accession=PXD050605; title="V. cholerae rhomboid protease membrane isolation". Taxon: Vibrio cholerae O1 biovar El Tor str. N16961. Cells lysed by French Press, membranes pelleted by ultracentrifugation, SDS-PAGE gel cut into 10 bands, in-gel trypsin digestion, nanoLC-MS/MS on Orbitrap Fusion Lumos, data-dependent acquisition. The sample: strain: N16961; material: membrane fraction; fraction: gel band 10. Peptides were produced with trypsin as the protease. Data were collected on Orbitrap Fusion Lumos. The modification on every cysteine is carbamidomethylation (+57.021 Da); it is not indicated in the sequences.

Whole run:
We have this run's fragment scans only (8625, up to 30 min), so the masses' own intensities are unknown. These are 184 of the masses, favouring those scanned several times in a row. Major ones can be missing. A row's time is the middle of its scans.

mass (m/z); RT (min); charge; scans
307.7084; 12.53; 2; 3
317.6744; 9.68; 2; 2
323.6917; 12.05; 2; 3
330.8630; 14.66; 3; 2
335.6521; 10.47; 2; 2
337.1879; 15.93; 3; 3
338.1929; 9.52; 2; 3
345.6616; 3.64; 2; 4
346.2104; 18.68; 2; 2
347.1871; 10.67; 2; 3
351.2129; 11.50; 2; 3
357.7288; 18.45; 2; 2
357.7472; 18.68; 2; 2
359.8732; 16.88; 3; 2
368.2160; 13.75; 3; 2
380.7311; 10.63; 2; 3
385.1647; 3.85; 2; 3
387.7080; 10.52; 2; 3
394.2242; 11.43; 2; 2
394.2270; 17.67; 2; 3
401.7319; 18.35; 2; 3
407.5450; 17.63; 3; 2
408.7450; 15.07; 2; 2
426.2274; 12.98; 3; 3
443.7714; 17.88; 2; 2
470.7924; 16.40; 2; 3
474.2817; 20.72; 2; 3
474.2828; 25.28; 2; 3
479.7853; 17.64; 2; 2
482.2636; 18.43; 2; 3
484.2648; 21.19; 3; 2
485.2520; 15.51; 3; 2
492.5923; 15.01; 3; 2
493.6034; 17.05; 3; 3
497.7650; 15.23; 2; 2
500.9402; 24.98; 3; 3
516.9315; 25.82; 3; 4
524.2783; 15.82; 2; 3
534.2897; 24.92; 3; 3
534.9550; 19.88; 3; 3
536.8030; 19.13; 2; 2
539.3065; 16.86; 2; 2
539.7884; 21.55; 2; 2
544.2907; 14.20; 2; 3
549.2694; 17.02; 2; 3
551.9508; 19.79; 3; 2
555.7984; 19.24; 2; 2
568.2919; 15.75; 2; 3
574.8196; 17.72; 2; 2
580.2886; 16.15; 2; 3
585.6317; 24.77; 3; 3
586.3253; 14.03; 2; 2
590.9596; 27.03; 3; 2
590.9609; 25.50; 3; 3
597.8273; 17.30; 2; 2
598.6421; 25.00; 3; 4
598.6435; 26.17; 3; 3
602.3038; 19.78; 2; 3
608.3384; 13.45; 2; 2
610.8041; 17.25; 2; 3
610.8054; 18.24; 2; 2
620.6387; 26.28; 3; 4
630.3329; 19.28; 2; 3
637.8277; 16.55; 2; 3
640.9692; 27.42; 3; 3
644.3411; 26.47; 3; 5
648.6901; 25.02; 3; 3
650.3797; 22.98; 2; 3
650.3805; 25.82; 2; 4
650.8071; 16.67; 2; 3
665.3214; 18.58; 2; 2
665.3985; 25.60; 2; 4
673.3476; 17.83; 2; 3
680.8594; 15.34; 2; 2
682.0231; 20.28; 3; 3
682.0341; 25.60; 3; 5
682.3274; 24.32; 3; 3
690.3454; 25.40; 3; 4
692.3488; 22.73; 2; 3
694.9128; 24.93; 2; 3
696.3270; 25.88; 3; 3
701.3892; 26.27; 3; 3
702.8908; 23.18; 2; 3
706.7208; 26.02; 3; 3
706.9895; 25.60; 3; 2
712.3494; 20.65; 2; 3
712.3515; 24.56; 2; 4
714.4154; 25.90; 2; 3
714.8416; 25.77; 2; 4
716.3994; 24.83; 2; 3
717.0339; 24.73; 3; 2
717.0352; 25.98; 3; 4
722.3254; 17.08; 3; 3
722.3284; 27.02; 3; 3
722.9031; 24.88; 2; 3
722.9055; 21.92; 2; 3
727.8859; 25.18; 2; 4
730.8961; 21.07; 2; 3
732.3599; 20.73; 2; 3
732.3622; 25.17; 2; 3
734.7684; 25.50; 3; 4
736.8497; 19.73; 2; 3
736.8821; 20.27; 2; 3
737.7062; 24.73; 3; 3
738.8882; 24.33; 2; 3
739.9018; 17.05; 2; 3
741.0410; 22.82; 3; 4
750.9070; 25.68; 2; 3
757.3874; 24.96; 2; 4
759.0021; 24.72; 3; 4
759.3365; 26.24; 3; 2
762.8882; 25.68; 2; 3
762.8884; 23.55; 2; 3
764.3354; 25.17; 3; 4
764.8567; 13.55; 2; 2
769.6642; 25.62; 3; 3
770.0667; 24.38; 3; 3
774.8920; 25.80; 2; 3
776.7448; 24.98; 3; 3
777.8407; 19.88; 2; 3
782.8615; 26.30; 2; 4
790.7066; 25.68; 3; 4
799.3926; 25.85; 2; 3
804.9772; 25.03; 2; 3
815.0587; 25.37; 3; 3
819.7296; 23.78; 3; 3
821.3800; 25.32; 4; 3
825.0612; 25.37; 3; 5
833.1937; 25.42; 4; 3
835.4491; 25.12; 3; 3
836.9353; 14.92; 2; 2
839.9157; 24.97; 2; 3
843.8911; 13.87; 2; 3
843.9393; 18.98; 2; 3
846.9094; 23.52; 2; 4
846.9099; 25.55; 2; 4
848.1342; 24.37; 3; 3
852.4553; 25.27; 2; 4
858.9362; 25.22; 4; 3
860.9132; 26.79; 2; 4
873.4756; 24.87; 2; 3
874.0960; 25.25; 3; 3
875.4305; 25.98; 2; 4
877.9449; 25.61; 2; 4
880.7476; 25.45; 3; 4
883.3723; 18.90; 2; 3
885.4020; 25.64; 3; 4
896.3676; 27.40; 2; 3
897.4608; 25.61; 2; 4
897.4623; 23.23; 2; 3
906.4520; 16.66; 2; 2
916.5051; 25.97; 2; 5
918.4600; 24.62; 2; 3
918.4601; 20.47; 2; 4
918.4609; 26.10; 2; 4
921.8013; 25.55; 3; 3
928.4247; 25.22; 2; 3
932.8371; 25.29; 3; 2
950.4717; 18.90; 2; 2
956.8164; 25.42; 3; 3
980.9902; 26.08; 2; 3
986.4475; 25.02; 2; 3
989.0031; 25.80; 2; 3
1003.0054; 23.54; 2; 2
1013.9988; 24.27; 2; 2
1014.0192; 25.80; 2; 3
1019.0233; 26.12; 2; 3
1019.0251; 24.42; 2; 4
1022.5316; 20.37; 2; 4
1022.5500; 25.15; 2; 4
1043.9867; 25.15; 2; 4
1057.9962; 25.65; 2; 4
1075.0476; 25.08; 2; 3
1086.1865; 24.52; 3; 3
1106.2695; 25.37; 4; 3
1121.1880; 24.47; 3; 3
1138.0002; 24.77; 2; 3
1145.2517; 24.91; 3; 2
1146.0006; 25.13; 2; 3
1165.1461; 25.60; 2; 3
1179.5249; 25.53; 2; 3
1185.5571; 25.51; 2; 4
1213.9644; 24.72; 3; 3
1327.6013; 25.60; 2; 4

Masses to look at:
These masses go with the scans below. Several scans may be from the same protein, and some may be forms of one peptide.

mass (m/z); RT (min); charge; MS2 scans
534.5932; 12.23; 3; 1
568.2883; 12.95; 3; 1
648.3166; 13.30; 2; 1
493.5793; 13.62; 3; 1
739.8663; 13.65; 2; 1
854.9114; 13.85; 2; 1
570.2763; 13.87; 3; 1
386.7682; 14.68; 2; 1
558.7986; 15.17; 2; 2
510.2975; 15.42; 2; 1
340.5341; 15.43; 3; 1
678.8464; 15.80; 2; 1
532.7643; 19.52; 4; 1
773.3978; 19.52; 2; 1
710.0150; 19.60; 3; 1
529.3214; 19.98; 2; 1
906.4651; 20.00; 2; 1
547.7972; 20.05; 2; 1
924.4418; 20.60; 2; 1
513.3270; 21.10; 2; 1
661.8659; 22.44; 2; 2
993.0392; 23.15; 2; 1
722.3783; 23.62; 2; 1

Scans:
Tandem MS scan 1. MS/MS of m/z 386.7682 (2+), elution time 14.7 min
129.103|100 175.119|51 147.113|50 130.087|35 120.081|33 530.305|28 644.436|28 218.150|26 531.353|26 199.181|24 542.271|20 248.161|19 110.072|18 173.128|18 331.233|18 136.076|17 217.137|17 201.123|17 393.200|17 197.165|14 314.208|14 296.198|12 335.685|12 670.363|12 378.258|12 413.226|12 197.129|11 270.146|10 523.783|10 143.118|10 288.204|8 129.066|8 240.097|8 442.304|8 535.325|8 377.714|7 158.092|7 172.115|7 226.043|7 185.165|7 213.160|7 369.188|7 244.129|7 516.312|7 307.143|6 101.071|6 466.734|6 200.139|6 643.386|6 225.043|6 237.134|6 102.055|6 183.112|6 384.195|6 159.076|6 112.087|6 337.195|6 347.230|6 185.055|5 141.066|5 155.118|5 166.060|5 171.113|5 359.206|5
Shortlist: {"KLSILAK": "good, 85%", "KISLLAK": "speculative, 10%"}
The I/L forms fit the peaks equally well.
Protein: DUF3081 domain-containing protein (VC_A1024, Q9KKS6)
Fragment ions under the best match: 129.103 (y_1-H2O+) | 130.087 (y_1-NH3+) | 147.113 (y_1+) | 200.139 (y_2-H2O+) | 201.123 (y_2-NH3+) | 218.150 (y_2+) | 314.208 (y_3-NH3+) | 331.233 (y_3+) | 378.258 (parent-NH3++) | 442.304 (b_4+) | 531.353 (y_5+) | 644.436 (y_6+)

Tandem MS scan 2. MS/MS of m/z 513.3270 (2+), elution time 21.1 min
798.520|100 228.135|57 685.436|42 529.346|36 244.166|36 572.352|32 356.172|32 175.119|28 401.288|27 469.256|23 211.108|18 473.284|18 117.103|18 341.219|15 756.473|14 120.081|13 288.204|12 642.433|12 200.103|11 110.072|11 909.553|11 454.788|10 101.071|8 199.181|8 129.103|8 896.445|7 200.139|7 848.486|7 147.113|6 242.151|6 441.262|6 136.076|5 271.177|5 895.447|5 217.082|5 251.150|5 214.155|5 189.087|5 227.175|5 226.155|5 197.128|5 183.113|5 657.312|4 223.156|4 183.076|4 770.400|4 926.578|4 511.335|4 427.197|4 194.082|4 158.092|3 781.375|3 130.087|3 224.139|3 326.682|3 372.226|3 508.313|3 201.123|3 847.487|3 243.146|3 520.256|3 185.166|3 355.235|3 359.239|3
Shortlist: {"VQLLVNAIR": "firm, 99%"}
Protein: Uncharacterized protein (VC_A0344, Q9KMJ9)
Fragment ions: 101.071 (immonium Q) | 158.092 (y_1-NH3+) | 175.119 (y_1+) | 199.181 (internal-LL-CO) | 200.139 (a_2+) | 211.108 (b_2-NH3+) | 214.155 (internal-QL-CO) | 227.175 (internal-LL) | 228.135 (b_2+) | 242.151 (internal-QL) | 271.177 (y_2-NH3+) | 288.204 (y_2+) | 341.219 (b_3+) | 355.235 (internal-QLL) | 359.239 (y_3+) | 473.284 (y_4+) | 572.352 (y_5+) | 685.436 (y_6+) | 798.520 (y_7+) | 909.553 (y_8-NH3+) | 926.578 (y_8+)

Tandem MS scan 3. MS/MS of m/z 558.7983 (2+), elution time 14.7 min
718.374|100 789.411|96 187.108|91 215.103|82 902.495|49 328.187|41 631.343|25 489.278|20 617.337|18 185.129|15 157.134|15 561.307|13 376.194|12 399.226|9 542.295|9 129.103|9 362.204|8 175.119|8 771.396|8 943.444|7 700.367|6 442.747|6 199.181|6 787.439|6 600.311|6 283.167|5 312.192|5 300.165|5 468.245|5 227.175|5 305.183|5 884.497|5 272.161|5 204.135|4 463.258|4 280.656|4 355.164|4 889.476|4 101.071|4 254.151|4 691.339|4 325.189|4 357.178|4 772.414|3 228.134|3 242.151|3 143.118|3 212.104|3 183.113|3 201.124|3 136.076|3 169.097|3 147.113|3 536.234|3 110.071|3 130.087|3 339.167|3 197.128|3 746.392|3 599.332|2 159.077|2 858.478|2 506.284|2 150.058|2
Shortlist: {"DVLASAPTGTGK": "firm, 99%"}
Protein: ATP-dependent RNA helicase SrmB (srmB, Q9KU63)
Fragment ions: 129.103 (y_1-H2O+) | 130.087 (y_1-NH3+) | 147.113 (y_1+) | 157.134 (internal-LA-CO) | 159.077 (internal-AS) | 169.097 (internal-AP) | 185.129 (internal-LA) | 187.108 (a_2+) | 204.135 (y_2+) | 215.103 (b_2+) | 254.151 (internal-LAS-H2O) | 272.161 (internal-LAS) | 280.656 (y_6++) | 305.183 (y_3+) | 328.187 (b_3+) | 357.178 (internal-SAPT) | 362.204 (y_4+) | 399.226 (b_4+) | 442.747 (y_10-H2O++) | 468.245 (b_5-H2O+) | 542.295 (y_6-H2O+) | 631.343 (y_7+) | 700.367 (y_8-H2O+) | 718.374 (y_8+) | 771.396 (y_9-H2O+) | 789.411 (y_9+) | 902.495 (y_10+)
Likely co-fragmented peptide: INSAKDDAAGLQISNR/3 at m/z 558.29, with 175.119 (y_1+) | 228.134 (b_2+) | 376.194 (y_3+) | 489.278 (y_4+) | 617.337 (y_5+) | 787.439 (y_7+) | 858.478 (y_8+) | 943.444 (b_10+)

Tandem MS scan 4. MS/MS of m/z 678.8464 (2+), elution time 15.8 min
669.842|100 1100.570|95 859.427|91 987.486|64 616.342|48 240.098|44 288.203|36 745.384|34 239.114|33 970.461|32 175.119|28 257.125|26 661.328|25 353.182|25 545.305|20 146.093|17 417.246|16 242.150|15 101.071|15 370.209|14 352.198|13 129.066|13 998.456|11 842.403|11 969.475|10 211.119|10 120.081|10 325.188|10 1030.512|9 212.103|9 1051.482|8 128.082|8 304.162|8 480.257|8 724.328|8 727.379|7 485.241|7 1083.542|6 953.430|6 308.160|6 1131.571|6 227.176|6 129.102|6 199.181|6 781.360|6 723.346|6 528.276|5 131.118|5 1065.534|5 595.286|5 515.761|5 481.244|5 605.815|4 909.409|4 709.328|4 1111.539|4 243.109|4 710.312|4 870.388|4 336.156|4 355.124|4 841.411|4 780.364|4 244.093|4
Shortlist: {"QQLQNEAQELR": "firm, 99%"}
Protein: Cell division protein ZapB (zapB, Q9KNP5)
Fragment ions: 101.071 (a_1+) | 175.119 (y_1+) | 239.114 (b_2-H2O+) | 240.098 (b_2-NH3+) | 242.150 (internal-QL) | 243.109 (internal-QN) | 244.093 (internal-NE) | 257.125 (b_2+) | 288.203 (y_2+) | 352.198 (b_3-H2O+) | 353.182 (b_3-NH3+) | 370.209 (b_3+) | 417.246 (y_3+) | 480.257 (b_4-H2O+) | 481.244 (b_4-NH3+) | 485.241 (y_8-H2O++) | 528.276 (y_4-NH3+) | 545.305 (y_4+) | 595.286 (b_5-NH3+) | 605.815 (y_10-H2O++) | 616.342 (y_5+) | 669.842 (parent-H2O++) | 723.346 (b_6-H2O+) | 724.328 (b_6-NH3+) | 727.379 (y_6-H2O+) | 745.384 (y_6+) | 841.411 (y_7-H2O+) | 842.403 (y_7-NH3+) | 859.427 (y_7+) | 969.475 (y_8-H2O+) | 970.461 (y_8-NH3+) | 987.486 (y_8+) | 1051.482 (b_9-H2O+) | 1083.542 (y_9-NH3+) | 1100.570 (y_9+)

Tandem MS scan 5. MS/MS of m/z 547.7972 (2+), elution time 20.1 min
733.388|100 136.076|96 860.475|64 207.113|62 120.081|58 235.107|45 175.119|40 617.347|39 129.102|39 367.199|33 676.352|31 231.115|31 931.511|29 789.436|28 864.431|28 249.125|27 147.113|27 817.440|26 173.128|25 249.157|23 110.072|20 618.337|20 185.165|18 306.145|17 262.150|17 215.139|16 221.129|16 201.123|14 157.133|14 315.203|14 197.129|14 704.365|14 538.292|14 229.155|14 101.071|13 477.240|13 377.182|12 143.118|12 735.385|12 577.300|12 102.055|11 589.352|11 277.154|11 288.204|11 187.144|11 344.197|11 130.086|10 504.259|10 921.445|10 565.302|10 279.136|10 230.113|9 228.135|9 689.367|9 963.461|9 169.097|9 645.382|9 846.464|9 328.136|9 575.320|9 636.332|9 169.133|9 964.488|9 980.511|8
Shortlist: {"FTIPAYSPAK": "firm, 99%"}
Protein: Glycosyl transferase (VC_0234, Q9KVB2)
Fragment ions: 120.081 (immonium F) | 129.102 (y_1-H2O+) | 130.086 (y_1-NH3+) | 136.076 (immonium Y) | 147.113 (y_1+) | 201.123 (y_2-NH3+) | 221.129 (a_2+) | 231.115 (b_2-H2O+) | 249.125 (b_2+) | 315.203 (y_3+) | 344.197 (b_3-H2O+) | 367.199 (y_7++) | 565.302 (y_5+) | 618.337 (y_6-H2O+) | 636.332 (y_6+) | 733.388 (y_7+) | 846.464 (y_8+)

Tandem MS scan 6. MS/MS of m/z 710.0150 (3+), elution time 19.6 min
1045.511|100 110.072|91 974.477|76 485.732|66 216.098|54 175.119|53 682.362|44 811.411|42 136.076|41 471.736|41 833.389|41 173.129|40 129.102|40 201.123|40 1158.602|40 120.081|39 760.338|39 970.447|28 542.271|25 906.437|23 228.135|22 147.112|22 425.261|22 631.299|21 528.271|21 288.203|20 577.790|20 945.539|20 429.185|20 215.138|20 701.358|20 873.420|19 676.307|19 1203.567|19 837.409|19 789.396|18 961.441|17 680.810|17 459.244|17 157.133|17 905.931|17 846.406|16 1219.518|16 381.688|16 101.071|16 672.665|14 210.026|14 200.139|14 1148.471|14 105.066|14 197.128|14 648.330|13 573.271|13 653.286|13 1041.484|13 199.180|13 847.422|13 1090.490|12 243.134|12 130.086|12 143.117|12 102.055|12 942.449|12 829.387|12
Shortlist: {"IGFHNTYHLAYEQEHLR": "firm, 99%"}
Protein: DUF3081 domain-containing protein (VC_A1024, Q9KKS6)
Fragment ions: 101.071 (immonium Q) | 102.055 (immonium E) | 110.072 (immonium H) | 120.081 (immonium F) | 136.076 (immonium Y) | 143.117 (a_2+) | 175.119 (y_1+) | 216.098 (internal-NT) | 288.203 (y_2+) | 425.261 (y_3+) | 485.732 (b_8++) | 542.271 (b_9++) | 577.790 (b_10++) | 648.330 (y_10++) | 682.362 (y_5+) | 811.411 (y_6+) | 833.389 (b_7+) | 837.409 (y_13++) | 905.931 (y_14++) | 906.437 (y_14++ iso1) | 970.447 (b_8+) | 974.477 (y_7+) | 1045.511 (y_8+) | 1158.602 (y_9+)

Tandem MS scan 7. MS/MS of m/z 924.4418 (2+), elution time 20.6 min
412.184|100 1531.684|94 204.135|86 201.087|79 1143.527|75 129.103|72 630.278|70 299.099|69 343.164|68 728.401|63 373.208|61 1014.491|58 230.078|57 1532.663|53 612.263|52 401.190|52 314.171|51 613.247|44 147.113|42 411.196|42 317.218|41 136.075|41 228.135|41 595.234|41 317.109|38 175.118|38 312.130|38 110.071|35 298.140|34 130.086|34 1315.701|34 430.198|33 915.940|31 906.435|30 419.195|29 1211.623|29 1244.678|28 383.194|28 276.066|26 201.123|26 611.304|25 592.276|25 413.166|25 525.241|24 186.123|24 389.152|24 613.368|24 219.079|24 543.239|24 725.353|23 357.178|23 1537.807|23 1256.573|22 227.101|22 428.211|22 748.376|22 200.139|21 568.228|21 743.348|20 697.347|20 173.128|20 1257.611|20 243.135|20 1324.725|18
Shortlist: {"TRLELDGNDELCDIGK": "firm, 99%"}
Protein: Methyl-accepting chemotaxis protein HlyB (hlyB, P15492)
Fragment ions: 129.103 (y_1-H2O+) | 130.086 (y_1-NH3+) | 147.113 (y_1+) | 186.123 (y_2-H2O+) | 204.135 (y_2+) | 317.218 (y_3+) | 389.152 (internal-LCD) | 592.276 (y_5+) | 613.368 (b_5+) | 728.401 (b_6+) | 915.940 (parent-NH3++) | 1014.491 (b_9+) | 1143.527 (b_10+) | 1531.684 (b_13+)

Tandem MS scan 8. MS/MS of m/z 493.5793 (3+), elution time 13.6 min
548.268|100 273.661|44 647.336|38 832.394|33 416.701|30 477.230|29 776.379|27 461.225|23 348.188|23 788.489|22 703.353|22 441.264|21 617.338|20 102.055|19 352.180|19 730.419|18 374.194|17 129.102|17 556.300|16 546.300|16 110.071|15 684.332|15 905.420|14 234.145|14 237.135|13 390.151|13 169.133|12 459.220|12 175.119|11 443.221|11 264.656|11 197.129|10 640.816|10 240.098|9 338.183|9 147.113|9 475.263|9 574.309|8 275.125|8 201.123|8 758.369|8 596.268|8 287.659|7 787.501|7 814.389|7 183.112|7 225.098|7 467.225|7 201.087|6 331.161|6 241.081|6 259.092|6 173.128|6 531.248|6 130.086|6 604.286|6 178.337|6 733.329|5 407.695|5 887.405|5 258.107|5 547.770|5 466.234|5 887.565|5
Shortlist: {"VHHSIEEVAENSK": "firm, 98%"}
Protein: Methyl-accepting chemotaxis protein HlyB (hlyB, P15492)
Fragment ions: 102.055 (immonium E) | 110.071 (immonium H) | 129.102 (y_1-H2O+) | 130.086 (y_1-NH3+) | 147.113 (y_1+) | 173.128 (internal-SI-CO) | 183.112 (internal-SI-H2O) | 201.087 (internal-AE) | 201.123 (internal-SI) | 225.098 (internal-HS) | 234.145 (y_2+) | 237.135 (b_2+) | 241.081 (internal-EE-H2O) | 259.092 (internal-EE) | 275.125 (internal-HH) | 287.659 (b_5++) | 331.161 (y_3-NH3+) | 338.183 (internal-HSI) | 348.188 (y_3+) | 352.180 (b_6++) | 374.194 (b_3+) | 407.695 (b_7-H2O++) | 416.701 (b_7++) | 459.220 (y_4-H2O+) | 461.225 (b_4+) | 466.234 (b_8++) | 467.225 (internal-HSIE) | 477.230 (y_4+) | 548.268 (y_5+) | 556.300 (b_5-H2O+) | 574.309 (b_5+) | 647.336 (y_6+) | 703.353 (b_6+) | 758.369 (y_7-H2O+) | 776.379 (y_7+) | 814.389 (b_7-H2O+) | 832.394 (b_7+) | 887.405 (y_8-H2O+) | 905.420 (y_8+)

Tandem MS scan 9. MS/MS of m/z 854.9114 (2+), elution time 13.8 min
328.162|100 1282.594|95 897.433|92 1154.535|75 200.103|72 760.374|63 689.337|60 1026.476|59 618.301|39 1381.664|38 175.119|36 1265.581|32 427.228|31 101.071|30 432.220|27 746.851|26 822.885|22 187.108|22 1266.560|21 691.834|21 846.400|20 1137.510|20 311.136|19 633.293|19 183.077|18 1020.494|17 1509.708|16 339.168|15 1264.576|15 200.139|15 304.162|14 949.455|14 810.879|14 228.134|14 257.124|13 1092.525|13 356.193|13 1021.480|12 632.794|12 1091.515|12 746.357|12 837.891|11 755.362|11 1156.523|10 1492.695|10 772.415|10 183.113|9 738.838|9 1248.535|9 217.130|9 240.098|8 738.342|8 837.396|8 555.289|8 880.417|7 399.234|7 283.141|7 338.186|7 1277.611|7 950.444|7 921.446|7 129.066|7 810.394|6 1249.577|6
Shortlist: {"AQQVQQEHAAWQER": "firm, 99%"}
Protein: Cell division protein ZapB (zapB, Q9KNP5)
Fragment ions: 101.071 (immonium Q) | 175.119 (y_1+) | 183.077 (b_2-NH3+) | 200.103 (b_2+) | 200.139 (internal-QV-CO) | 228.134 (internal-QV) | 257.124 (internal-QQ) | 304.162 (y_2+) | 311.136 (b_3-NH3+) | 328.162 (b_3+) | 356.193 (internal-QQV) | 399.234 (a_4+) | 427.228 (b_4+) | 432.220 (y_3+) | 555.289 (b_5+) | 618.301 (y_4+) | 632.794 (y_10-H2O++) | 633.293 (y_10-NH3++) | 689.337 (y_5+) | 746.357 (y_12-H2O++) | 746.851 (y_12-NH3++) | 755.362 (y_12++) | 760.374 (y_6+) | 810.394 (y_13-H2O++) | 810.879 (y_13-NH3++) | 846.400 (parent-NH3++) | 897.433 (y_7+) | 949.455 (b_8+) | 1020.494 (b_9+) | 1026.476 (y_8+) | 1091.515 (b_10+) | 1092.525 (b_10+ iso1) | 1137.510 (y_9-NH3+) | 1154.535 (y_9+) | 1264.576 (y_10-H2O+) | 1277.611 (b_11+) | 1282.594 (y_10+) | 1381.664 (y_11+) | 1492.695 (y_12-NH3+) | 1509.708 (y_12+)

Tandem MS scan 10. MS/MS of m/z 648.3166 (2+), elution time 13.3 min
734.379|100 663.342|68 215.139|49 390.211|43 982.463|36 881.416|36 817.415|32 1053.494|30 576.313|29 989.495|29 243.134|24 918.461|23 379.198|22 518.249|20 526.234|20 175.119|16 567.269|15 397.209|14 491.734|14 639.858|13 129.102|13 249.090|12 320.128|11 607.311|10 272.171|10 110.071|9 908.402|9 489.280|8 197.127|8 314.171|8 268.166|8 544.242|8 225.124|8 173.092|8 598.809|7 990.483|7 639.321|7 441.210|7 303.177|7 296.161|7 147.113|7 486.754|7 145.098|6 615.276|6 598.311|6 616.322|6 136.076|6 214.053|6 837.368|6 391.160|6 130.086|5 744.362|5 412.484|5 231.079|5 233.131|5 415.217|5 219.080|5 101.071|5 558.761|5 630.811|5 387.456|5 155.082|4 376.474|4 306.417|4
Shortlist: {"ELATM(ox)ASSVSQR": "firm, 99%"}
Protein: Methyl-accepting chemotaxis protein HlyB (hlyB, P15492)
Fragment ions: 101.071 (immonium Q) | 145.098 (internal-AT-CO) | 155.082 (internal-AT-H2O) | 173.092 (internal-AT) | 175.119 (y_1+) | 215.139 (a_2+) | 219.080 (internal-M(ox)A) | 225.124 (b_2-H2O+) | 231.079 (internal-TM(ox)-H2O) | 243.134 (b_2+) | 249.090 (internal-TM(ox)) | 296.161 (b_3-H2O+) | 303.177 (y_2+) | 314.171 (b_3+) | 320.128 (internal-ATM(ox)) | 390.211 (y_3+) | 397.209 (b_4-H2O+) | 415.217 (b_4+) | 441.210 (y_8++) | 489.280 (y_4+) | 491.734 (y_9++) | 518.249 (y_10-H2O++) | 544.242 (b_5-H2O+) | 576.313 (y_5+) | 615.276 (b_6-H2O+) | 616.322 (parent-CH4SO++) | 639.321 (parent-H2O++) | 663.342 (y_6+) | 734.379 (y_7+) | 817.415 (y_8-CH4SO+) | 881.416 (y_8+) | 918.461 (y_9-CH4SO+) | 982.463 (y_9+) | 989.495 (y_10-CH4SO+) | 1053.494 (y_10+)

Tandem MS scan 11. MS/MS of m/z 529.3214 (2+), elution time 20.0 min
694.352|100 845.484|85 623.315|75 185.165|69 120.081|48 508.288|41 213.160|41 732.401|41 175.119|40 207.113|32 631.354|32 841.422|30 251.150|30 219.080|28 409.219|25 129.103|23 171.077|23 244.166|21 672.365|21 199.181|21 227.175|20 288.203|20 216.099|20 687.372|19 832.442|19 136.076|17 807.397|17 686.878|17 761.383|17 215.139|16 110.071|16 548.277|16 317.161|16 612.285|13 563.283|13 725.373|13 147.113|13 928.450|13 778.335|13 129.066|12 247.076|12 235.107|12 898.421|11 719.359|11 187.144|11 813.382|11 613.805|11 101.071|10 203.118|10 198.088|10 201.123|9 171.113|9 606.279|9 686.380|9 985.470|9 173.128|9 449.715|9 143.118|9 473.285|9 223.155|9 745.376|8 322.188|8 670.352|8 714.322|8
Shortlist: {"LVLTSALQGR": "firm, 99%"}
Protein: histidine kinase (VC_0303, Q9KV54)
Fragment ions: 101.071 (immonium Q) | 175.119 (y_1+) | 185.165 (a_2+) | 213.160 (b_2+) | 473.285 (y_4+) | 631.354 (y_6+) | 732.401 (y_7+) | 845.484 (y_8+)
Likely co-fragmented peptide: AGSFADVSFR/2 at m/z 528.76, with 129.066 (b_2+) | 216.099 (b_3+) | 322.188 (y_2+) | 409.219 (y_3+) | 508.288 (y_4+) | 623.315 (y_5+) | 694.352 (y_6+) | 841.422 (y_7+) | 928.450 (y_8+) | 985.470 (y_9+)

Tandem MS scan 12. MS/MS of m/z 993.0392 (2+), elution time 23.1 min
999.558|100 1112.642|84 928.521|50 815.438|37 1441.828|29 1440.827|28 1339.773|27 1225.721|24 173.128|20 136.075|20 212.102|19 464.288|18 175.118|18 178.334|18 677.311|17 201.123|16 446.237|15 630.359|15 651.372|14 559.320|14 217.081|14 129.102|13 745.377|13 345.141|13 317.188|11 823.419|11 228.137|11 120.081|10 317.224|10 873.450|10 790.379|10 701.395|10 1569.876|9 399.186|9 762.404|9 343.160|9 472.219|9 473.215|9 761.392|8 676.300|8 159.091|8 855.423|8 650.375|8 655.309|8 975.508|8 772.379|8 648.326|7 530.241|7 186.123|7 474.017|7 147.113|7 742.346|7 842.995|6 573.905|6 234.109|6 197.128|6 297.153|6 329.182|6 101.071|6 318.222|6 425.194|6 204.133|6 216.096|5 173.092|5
Shortlist: {"SISEQTNLLALNAAIEAAR": "fair, 80%", "SLSEQTNLLALNAAIEAAR": "speculative, 15%"}
The I/L forms fit the peaks equally well.
Protein: Methyl-accepting chemotaxis protein HlyB (hlyB, P15492)
Fragment ions under the best match: 101.071 (immonium Q) | 173.128 (a_2+) | 175.118 (y_1+) | 201.123 (b_2+) | 216.096 (internal-TN) | 217.081 (internal-SE) | 317.188 (y_3+) | 329.182 (internal-TNL) | 345.141 (internal-SEQ) | 399.186 (b_4-H2O+) | 446.237 (y_4+) | 559.320 (y_5+) | 630.359 (y_6+) | 701.395 (y_7+) | 742.346 (b_7-H2O+) | 815.438 (y_8+) | 855.423 (b_8-H2O+) | 928.521 (y_9+) | 999.558 (y_10+) | 1112.642 (y_11+) | 1225.721 (y_12+) | 1339.773 (y_13+) | 1440.827 (y_14+) | 1441.828 (y_14+ iso1)

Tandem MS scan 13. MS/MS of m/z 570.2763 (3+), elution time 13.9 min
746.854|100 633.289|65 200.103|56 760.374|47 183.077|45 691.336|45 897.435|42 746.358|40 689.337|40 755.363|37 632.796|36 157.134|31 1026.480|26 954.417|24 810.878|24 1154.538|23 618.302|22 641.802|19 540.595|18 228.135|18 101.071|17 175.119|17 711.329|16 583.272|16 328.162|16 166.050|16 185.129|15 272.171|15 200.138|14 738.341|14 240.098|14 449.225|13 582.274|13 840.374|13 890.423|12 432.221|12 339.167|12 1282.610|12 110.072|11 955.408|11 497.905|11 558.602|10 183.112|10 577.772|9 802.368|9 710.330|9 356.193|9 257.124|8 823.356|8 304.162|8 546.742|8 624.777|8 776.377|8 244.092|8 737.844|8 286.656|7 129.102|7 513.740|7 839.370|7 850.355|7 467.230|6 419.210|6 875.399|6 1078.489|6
The same neutral mass as scan 9, in a different charge state and at about the same time. The peaks in common include that scan's y_3+, y_4+, y_5+, y_6+, y_7+, y_8+, y_9+ and y_12++.
Shortlist: {"AQQVQQEHAAWQER": "firm, 99%"}
Protein: Cell division protein ZapB (zapB, Q9KNP5)
Fragment ions: 101.071 (immonium Q) | 110.072 (immonium H) | 175.119 (y_1+) | 183.077 (b_2-NH3+) | 200.103 (b_2+) | 200.138 (internal-QV-CO) | 228.135 (internal-QV) | 257.124 (internal-QQ) | 304.162 (y_2+) | 328.162 (b_3+) | 356.193 (internal-QQV) | 432.221 (y_3+) | 449.225 (y_7++) | 513.740 (y_8++) | 577.772 (y_9++) | 618.302 (y_4+) | 632.796 (y_10-H2O++) | 633.289 (y_10-NH3++) | 641.802 (y_10++) | 689.337 (y_5+) | 691.336 (y_11++) | 746.358 (y_12-H2O++) | 746.854 (y_12-NH3++) | 755.363 (y_12++) | 760.374 (y_6+) | 810.878 (y_13-NH3++) | 897.435 (y_7+) | 1026.480 (y_8+) | 1154.538 (y_9+)

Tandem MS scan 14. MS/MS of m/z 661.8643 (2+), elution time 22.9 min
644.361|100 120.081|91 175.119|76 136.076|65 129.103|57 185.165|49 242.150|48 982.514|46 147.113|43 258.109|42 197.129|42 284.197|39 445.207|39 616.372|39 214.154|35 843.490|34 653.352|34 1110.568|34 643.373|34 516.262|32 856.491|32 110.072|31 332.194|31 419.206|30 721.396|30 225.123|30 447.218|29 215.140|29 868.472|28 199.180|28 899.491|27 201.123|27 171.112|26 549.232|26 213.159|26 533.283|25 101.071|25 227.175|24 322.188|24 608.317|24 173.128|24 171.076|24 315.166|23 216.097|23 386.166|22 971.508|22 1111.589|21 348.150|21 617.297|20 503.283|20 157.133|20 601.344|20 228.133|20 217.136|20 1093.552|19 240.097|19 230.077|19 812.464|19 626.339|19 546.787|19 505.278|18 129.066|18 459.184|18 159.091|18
Shortlist: {"VIQNFLTNAFR": "firm, 99%"}
Protein: histidine kinase (VC_0303, Q9KV54)
Fragment ions: 101.071 (immonium Q) | 120.081 (immonium F) | 175.119 (y_1+) | 185.165 (a_2+) | 213.159 (b_2+) | 322.188 (y_2+) | 546.787 (y_9-H2O++) | 608.317 (y_5+) | 653.352 (parent-NH3++) | 721.396 (y_6+) | 868.472 (y_7+) | 982.514 (y_8+) | 1093.552 (y_9-NH3+) | 1110.568 (y_9+)

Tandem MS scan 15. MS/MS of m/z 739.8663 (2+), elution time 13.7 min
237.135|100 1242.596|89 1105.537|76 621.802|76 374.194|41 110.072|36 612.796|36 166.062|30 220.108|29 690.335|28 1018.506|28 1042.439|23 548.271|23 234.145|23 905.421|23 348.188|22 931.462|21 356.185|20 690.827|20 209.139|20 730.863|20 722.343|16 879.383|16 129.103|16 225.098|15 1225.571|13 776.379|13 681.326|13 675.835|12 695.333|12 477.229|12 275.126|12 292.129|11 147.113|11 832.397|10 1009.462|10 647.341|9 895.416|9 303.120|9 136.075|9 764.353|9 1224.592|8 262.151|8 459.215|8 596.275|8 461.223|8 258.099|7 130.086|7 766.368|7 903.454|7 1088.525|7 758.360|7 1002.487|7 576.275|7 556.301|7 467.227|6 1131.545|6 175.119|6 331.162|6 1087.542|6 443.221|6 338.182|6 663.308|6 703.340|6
Same neutral mass as scan 8, in a different charge state and at about the same time. The peaks in common include scan 8's y_1+, y_2+, y_3+, y_4+, y_5+, y_6+, y_7+ and y_8+.
Shortlist: {"VHHSIEEVAENSK": "firm, 99%"}
Protein: Methyl-accepting chemotaxis protein HlyB (hlyB, P15492)
Fragment ions: 110.072 (immonium H) | 129.103 (y_1-H2O+) | 130.086 (y_1-NH3+) | 147.113 (y_1+) | 209.139 (a_2+) | 225.098 (internal-HS) | 234.145 (y_2+) | 237.135 (b_2+) | 275.126 (internal-HH) | 331.162 (y_3-NH3+) | 338.182 (internal-HSI) | 348.188 (y_3+) | 356.185 (b_3-H2O+) | 374.194 (b_3+) | 459.215 (y_4-H2O+) | 461.223 (b_4+) | 467.227 (internal-HSIE) | 477.229 (y_4+) | 548.271 (y_5+) | 556.301 (b_5-H2O+) | 612.796 (y_11-H2O++) | 621.802 (y_11++) | 647.341 (y_6+) | 681.326 (y_12-H2O++) | 690.335 (y_12++) | 730.863 (parent-H2O++) | 776.379 (y_7+) | 832.397 (b_7+) | 905.421 (y_8+) | 931.462 (b_8+) | 1018.506 (y_9+) | 1105.537 (y_10+) | 1131.545 (b_10+) | 1224.592 (y_11-H2O+) | 1225.571 (y_11-NH3+) | 1242.596 (y_11+)
Likely co-fragmented peptide: AGYM(ox)YDTSAQDSR/2 at m/z 740.80, with 175.119 (y_1+) | 262.151 (y_2+) | 292.129 (b_3+) | 576.275 (y_5+) | 663.308 (y_6+) | 764.353 (y_7+) | 879.383 (y_8+) | 1042.439 (y_9+)

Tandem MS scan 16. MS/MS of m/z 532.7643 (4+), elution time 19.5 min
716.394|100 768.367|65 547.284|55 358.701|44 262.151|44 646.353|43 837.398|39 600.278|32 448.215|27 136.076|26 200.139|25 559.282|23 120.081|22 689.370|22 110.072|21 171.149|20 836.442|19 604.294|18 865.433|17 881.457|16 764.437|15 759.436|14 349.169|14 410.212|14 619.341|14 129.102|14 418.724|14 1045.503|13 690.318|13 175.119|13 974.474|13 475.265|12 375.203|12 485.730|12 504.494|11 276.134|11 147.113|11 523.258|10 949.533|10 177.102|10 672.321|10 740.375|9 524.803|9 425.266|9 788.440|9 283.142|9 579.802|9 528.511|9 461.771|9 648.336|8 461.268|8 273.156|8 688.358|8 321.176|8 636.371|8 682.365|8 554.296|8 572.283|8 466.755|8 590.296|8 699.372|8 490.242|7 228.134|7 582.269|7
The same neutral mass as scan 6, at another charge and at about the same time. Shared peaks include that scan's b_8++, y_1+, y_3+, y_5+, y_7+, y_8+, y_10++ and y_13++.
Shortlist: {"IGFHNTYHLAYEQEHLR": "firm, 99%"}
Protein: DUF3081 domain-containing protein (VC_A1024, Q9KKS6)
Fragment ions: 110.072 (immonium H) | 120.081 (immonium F) | 136.076 (immonium Y) | 175.119 (y_1+) | 349.169 (y_8+++) | 425.266 (y_3+) | 485.730 (b_8++) | 490.242 (y_15++++) | 504.494 (y_16++++) | 523.258 (y_8++) | 528.511 (parent-NH3++++) | 554.296 (y_4+) | 579.802 (y_9++) | 604.294 (y_14+++) | 648.336 (y_10++) | 672.321 (y_16+++) | 682.365 (y_5+) | 837.398 (y_13++) | 974.474 (y_7+) | 1045.503 (y_8+)
Likely co-fragmented peptide: EHLGYPALPNAISSK/3 at m/z 532.95, with 147.113 (y_1+) | 321.176 (y_3+) | 600.278 (b_5+) | 619.341 (y_6+) | 716.394 (y_7+) | 768.367 (b_7+) | 881.457 (b_8+)

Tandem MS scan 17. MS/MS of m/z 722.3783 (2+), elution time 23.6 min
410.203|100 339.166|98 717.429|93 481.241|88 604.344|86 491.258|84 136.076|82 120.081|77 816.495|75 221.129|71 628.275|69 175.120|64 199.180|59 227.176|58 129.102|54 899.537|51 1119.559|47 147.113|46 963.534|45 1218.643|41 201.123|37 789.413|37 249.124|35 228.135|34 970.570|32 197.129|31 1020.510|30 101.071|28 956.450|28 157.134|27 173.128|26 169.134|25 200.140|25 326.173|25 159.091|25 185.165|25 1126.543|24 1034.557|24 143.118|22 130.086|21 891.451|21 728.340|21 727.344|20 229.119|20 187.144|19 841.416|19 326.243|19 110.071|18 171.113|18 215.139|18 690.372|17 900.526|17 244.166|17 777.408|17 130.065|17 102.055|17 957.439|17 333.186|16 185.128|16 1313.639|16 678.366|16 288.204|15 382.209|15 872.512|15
Shortlist: no reliable match

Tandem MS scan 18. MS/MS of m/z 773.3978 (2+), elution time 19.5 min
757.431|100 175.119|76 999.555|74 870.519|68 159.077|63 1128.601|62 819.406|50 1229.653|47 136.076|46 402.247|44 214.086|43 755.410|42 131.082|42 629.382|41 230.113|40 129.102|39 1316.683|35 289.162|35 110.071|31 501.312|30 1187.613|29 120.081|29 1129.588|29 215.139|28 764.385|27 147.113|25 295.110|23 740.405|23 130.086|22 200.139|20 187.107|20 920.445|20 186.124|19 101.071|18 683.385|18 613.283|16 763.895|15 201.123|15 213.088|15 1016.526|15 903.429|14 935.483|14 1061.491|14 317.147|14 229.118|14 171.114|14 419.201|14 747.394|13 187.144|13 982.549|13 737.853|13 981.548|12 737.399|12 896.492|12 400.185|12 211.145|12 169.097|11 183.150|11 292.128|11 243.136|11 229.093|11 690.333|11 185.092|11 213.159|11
Shortlist: {"SAASTEEIQQVINR": "firm, 99%"}
Protein: Methyl-accepting chemotaxis protein HlyB (hlyB, P15492)
Fragment ions: 101.071 (immonium Q) | 131.082 (a_2+) | 159.077 (b_2+) | 175.119 (y_1+) | 213.159 (internal-VI) | 215.139 (internal-EI-CO) | 230.113 (b_3+) | 243.136 (internal-EI) | 289.162 (y_2+) | 317.147 (b_4+) | 400.185 (b_5-H2O+) | 402.247 (y_3+) | 501.312 (y_4+) | 629.382 (y_5+) | 740.405 (y_6-NH3+) | 757.431 (y_6+) | 764.385 (parent-H2O++) | 870.519 (y_7+) | 981.548 (y_8-H2O+) | 982.549 (y_8-H2O+ iso1) | 999.555 (y_8+) | 1128.601 (y_9+) | 1229.653 (y_10+) | 1316.683 (y_11+)

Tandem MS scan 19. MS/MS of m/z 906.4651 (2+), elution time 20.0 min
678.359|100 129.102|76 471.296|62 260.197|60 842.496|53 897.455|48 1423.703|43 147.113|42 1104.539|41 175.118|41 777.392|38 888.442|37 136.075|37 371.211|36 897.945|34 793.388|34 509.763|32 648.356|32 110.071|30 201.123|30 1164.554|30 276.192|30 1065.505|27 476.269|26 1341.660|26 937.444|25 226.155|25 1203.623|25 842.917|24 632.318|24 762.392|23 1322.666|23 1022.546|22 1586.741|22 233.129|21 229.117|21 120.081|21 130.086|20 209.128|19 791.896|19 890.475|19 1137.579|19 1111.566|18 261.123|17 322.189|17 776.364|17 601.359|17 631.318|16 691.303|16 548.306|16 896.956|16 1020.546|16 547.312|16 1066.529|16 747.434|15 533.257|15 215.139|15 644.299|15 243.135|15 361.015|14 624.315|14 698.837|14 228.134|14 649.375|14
Shortlist: {"KPYTANDFQVTASELK": "firm, 99%"}
Protein: Uncharacterized protein (VC_A0344, Q9KMJ9)
Fragment ions: 120.081 (immonium F) | 129.102 (y_1-H2O+) | 130.086 (y_1-NH3+) | 136.075 (immonium Y) | 147.113 (y_1+) | 209.128 (b_2-NH3+) | 226.155 (b_2+) | 260.197 (y_2+) | 371.211 (b_3-H2O+) | 476.269 (y_4+) | 533.257 (b_9++) | 547.312 (y_5+) | 624.315 (b_11-H2O++) | 631.318 (y_6-NH3+) | 648.356 (y_6+) | 747.434 (y_7+) | 897.455 (parent-H2O++) | 897.945 (parent-NH3++) | 937.444 (b_8+) | 1022.546 (y_9+) | 1065.505 (b_9+) | 1137.579 (y_10+) | 1164.554 (b_10+) | 1322.666 (y_12+) | 1423.703 (b_13+) | 1586.741 (y_14+)

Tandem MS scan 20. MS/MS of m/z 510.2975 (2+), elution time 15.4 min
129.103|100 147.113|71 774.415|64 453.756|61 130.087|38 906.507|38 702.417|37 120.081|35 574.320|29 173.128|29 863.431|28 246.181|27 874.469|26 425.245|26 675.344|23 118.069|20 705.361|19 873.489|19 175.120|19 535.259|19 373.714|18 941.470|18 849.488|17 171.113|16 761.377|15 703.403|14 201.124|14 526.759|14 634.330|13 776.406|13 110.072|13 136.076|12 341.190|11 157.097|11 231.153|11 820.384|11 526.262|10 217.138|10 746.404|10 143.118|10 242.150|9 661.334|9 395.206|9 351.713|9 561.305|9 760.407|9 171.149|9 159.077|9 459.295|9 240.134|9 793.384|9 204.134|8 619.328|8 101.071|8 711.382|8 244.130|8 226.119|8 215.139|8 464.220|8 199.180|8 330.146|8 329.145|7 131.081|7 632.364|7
Shortlist: {"LGFKDNVVK": "firm, 99%"}
Protein: Uncharacterized protein (VC_A0344, Q9KMJ9)
Fragment ions: 120.081 (immonium F) | 129.103 (y_1-H2O+) | 130.087 (y_1-NH3+) | 143.118 (a_2+) | 147.113 (y_1+) | 171.113 (b_2+) | 244.130 (internal-KD) | 246.181 (y_2+) | 329.145 (internal-DNV) | 351.713 (y_6++) | 425.245 (y_7++) | 453.756 (y_8++) | 459.295 (y_4+) | 561.305 (b_5+) | 574.320 (y_5+) | 675.344 (b_6+) | 702.417 (y_6+) | 774.415 (b_7+) | 849.488 (y_7+) | 873.489 (b_8+) | 906.507 (y_8+)

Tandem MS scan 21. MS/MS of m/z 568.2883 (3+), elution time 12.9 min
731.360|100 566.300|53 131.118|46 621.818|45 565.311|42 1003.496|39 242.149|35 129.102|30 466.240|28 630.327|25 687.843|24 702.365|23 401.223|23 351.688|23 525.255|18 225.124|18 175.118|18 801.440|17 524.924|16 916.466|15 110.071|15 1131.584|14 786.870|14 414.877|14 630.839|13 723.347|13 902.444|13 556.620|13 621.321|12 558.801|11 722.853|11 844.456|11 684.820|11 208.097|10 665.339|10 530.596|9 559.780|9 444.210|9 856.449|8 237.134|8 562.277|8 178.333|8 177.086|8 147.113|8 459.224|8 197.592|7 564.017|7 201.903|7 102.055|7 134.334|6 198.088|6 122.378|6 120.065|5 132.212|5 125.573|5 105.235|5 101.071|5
Shortlist: none found
Some peaks fit a peptide that may have been co-isolated: LQSNQKSDVHVQYR/3 at m/z 567.96, with 175.118 (y_1+) | 242.149 (b_2+) | 466.240 (y_3+) | 565.311 (y_4+) | 702.365 (y_5+) | 801.440 (y_6+) | 916.466 (y_7+) | 1003.496 (y_8+) | 1131.584 (y_9+)

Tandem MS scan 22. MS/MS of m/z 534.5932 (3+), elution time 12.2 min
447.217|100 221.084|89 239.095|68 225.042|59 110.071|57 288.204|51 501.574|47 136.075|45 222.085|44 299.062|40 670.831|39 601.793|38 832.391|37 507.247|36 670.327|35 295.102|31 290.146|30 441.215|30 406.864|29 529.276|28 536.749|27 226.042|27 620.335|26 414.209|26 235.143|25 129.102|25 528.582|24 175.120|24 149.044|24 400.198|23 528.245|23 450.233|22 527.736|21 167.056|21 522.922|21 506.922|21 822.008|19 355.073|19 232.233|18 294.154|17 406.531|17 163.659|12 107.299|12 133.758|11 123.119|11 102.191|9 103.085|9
Shortlist: {"VYHLEQGTSHTSSR": "firm, 99%"}
Protein: histidine kinase (VC_0303, Q9KV54)
Fragment ions: 110.071 (immonium H) | 136.075 (immonium Y) | 175.120 (y_1+) | 235.143 (a_2+) | 294.154 (y_5++) | 400.198 (b_3+) | 414.209 (b_7++) | 447.217 (y_12+++) | 450.233 (y_4+) | 501.574 (y_13+++) | 536.749 (y_10-NH3++) | 601.793 (y_11++) | 670.327 (y_12++) | 670.831 (y_12++ iso1) | 832.391 (y_8+)

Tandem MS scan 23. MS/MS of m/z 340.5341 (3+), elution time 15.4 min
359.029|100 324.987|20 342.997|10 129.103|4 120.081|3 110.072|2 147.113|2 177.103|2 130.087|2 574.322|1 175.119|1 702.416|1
Same neutral mass as scan 20, at another charge and at about the same time. The peaks in common include scan 20's y_1+, y_5+ and y_6+.
Shortlist: {"LGFKDNVVK": "good, 90%"}
Protein: Uncharacterized protein (VC_A0344, Q9KMJ9)
Fragment ions: 120.081 (immonium F) | 129.103 (y_1-H2O+) | 130.087 (y_1-NH3+) | 147.113 (y_1+) | 574.322 (y_5+) | 702.416 (y_6+)

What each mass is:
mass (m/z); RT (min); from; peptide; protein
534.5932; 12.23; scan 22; VYHLEQGTSHTSSR; histidine kinase (Q9KV54)
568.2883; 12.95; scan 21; unknown; -
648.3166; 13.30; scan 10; ELATM(ox)ASSVSQR; hlyB
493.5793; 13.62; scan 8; VHHSIEEVAENSK; hlyB
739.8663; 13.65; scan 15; VHHSIEEVAENSK; hlyB
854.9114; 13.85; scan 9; AQQVQQEHAAWQER; zapB
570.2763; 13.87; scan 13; AQQVQQEHAAWQER; zapB
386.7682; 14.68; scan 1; KLSILAK; DUF3081 domain-containing protein (Q9KKS6)
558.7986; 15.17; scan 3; DVLASAPTGTGK; srmB
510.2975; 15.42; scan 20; LGFKDNVVK; Uncharacterized protein (Q9KMJ9)
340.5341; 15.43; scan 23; LGFKDNVVK; Uncharacterized protein (Q9KMJ9)
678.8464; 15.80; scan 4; QQLQNEAQELR; zapB
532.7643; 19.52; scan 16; IGFHNTYHLAYEQEHLR; DUF3081 domain-containing protein (Q9KKS6)
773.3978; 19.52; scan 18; SAASTEEIQQVINR; hlyB
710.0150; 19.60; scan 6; IGFHNTYHLAYEQEHLR; DUF3081 domain-containing protein (Q9KKS6)
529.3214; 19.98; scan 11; LVLTSALQGR; histidine kinase (Q9KV54)
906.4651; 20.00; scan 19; KPYTANDFQVTASELK; Uncharacterized protein (Q9KMJ9)
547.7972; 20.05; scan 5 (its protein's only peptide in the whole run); FTIPAYSPAK; Glycosyl transferase (Q9KVB2) (rests on one peptide)
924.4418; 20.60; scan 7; TRLELDGNDELCDIGK; hlyB
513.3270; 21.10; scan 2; VQLLVNAIR; Uncharacterized protein (Q9KMJ9)
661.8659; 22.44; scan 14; VIQNFLTNAFR; histidine kinase (Q9KV54)
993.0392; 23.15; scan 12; SISEQTNLLALNAAIEAAR (I or L uncertain); hlyB
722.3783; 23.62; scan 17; unknown; -

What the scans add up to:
- Scans 1, 6 and 16: 2 peptides of DUF3081 domain-containing protein (VC_A1024, Q9KKS6). These scans cover residues 85-101 and 107-113 of its 113 residues.
- Scans 2, 19, 20 and 23: 3 peptides of Uncharacterized protein (VC_A0344, Q9KMJ9). These scans cover residues 8-16, 19-34 and 53-61 of its 141 residues.
- Scans 4, 9 and 13: 2 peptides of Cell division protein ZapB (zapB, Q9KNP5). These scans cover residues 35-45 and 55-68 of its 80 residues.
- Scans 7, 8, 10, 12, 15 and 18: 5 peptides of Methyl-accepting chemotaxis protein HlyB (hlyB, P15492). These scans cover residues 242-257, 266-290, 387-405 and 427-440 of its 548 residues.
- Scans 11, 14 and 22: 3 peptides of histidine kinase (VC_0303, Q9KV54). These scans cover residues 596-605, 700-713 and 905-915 of its 1147 residues.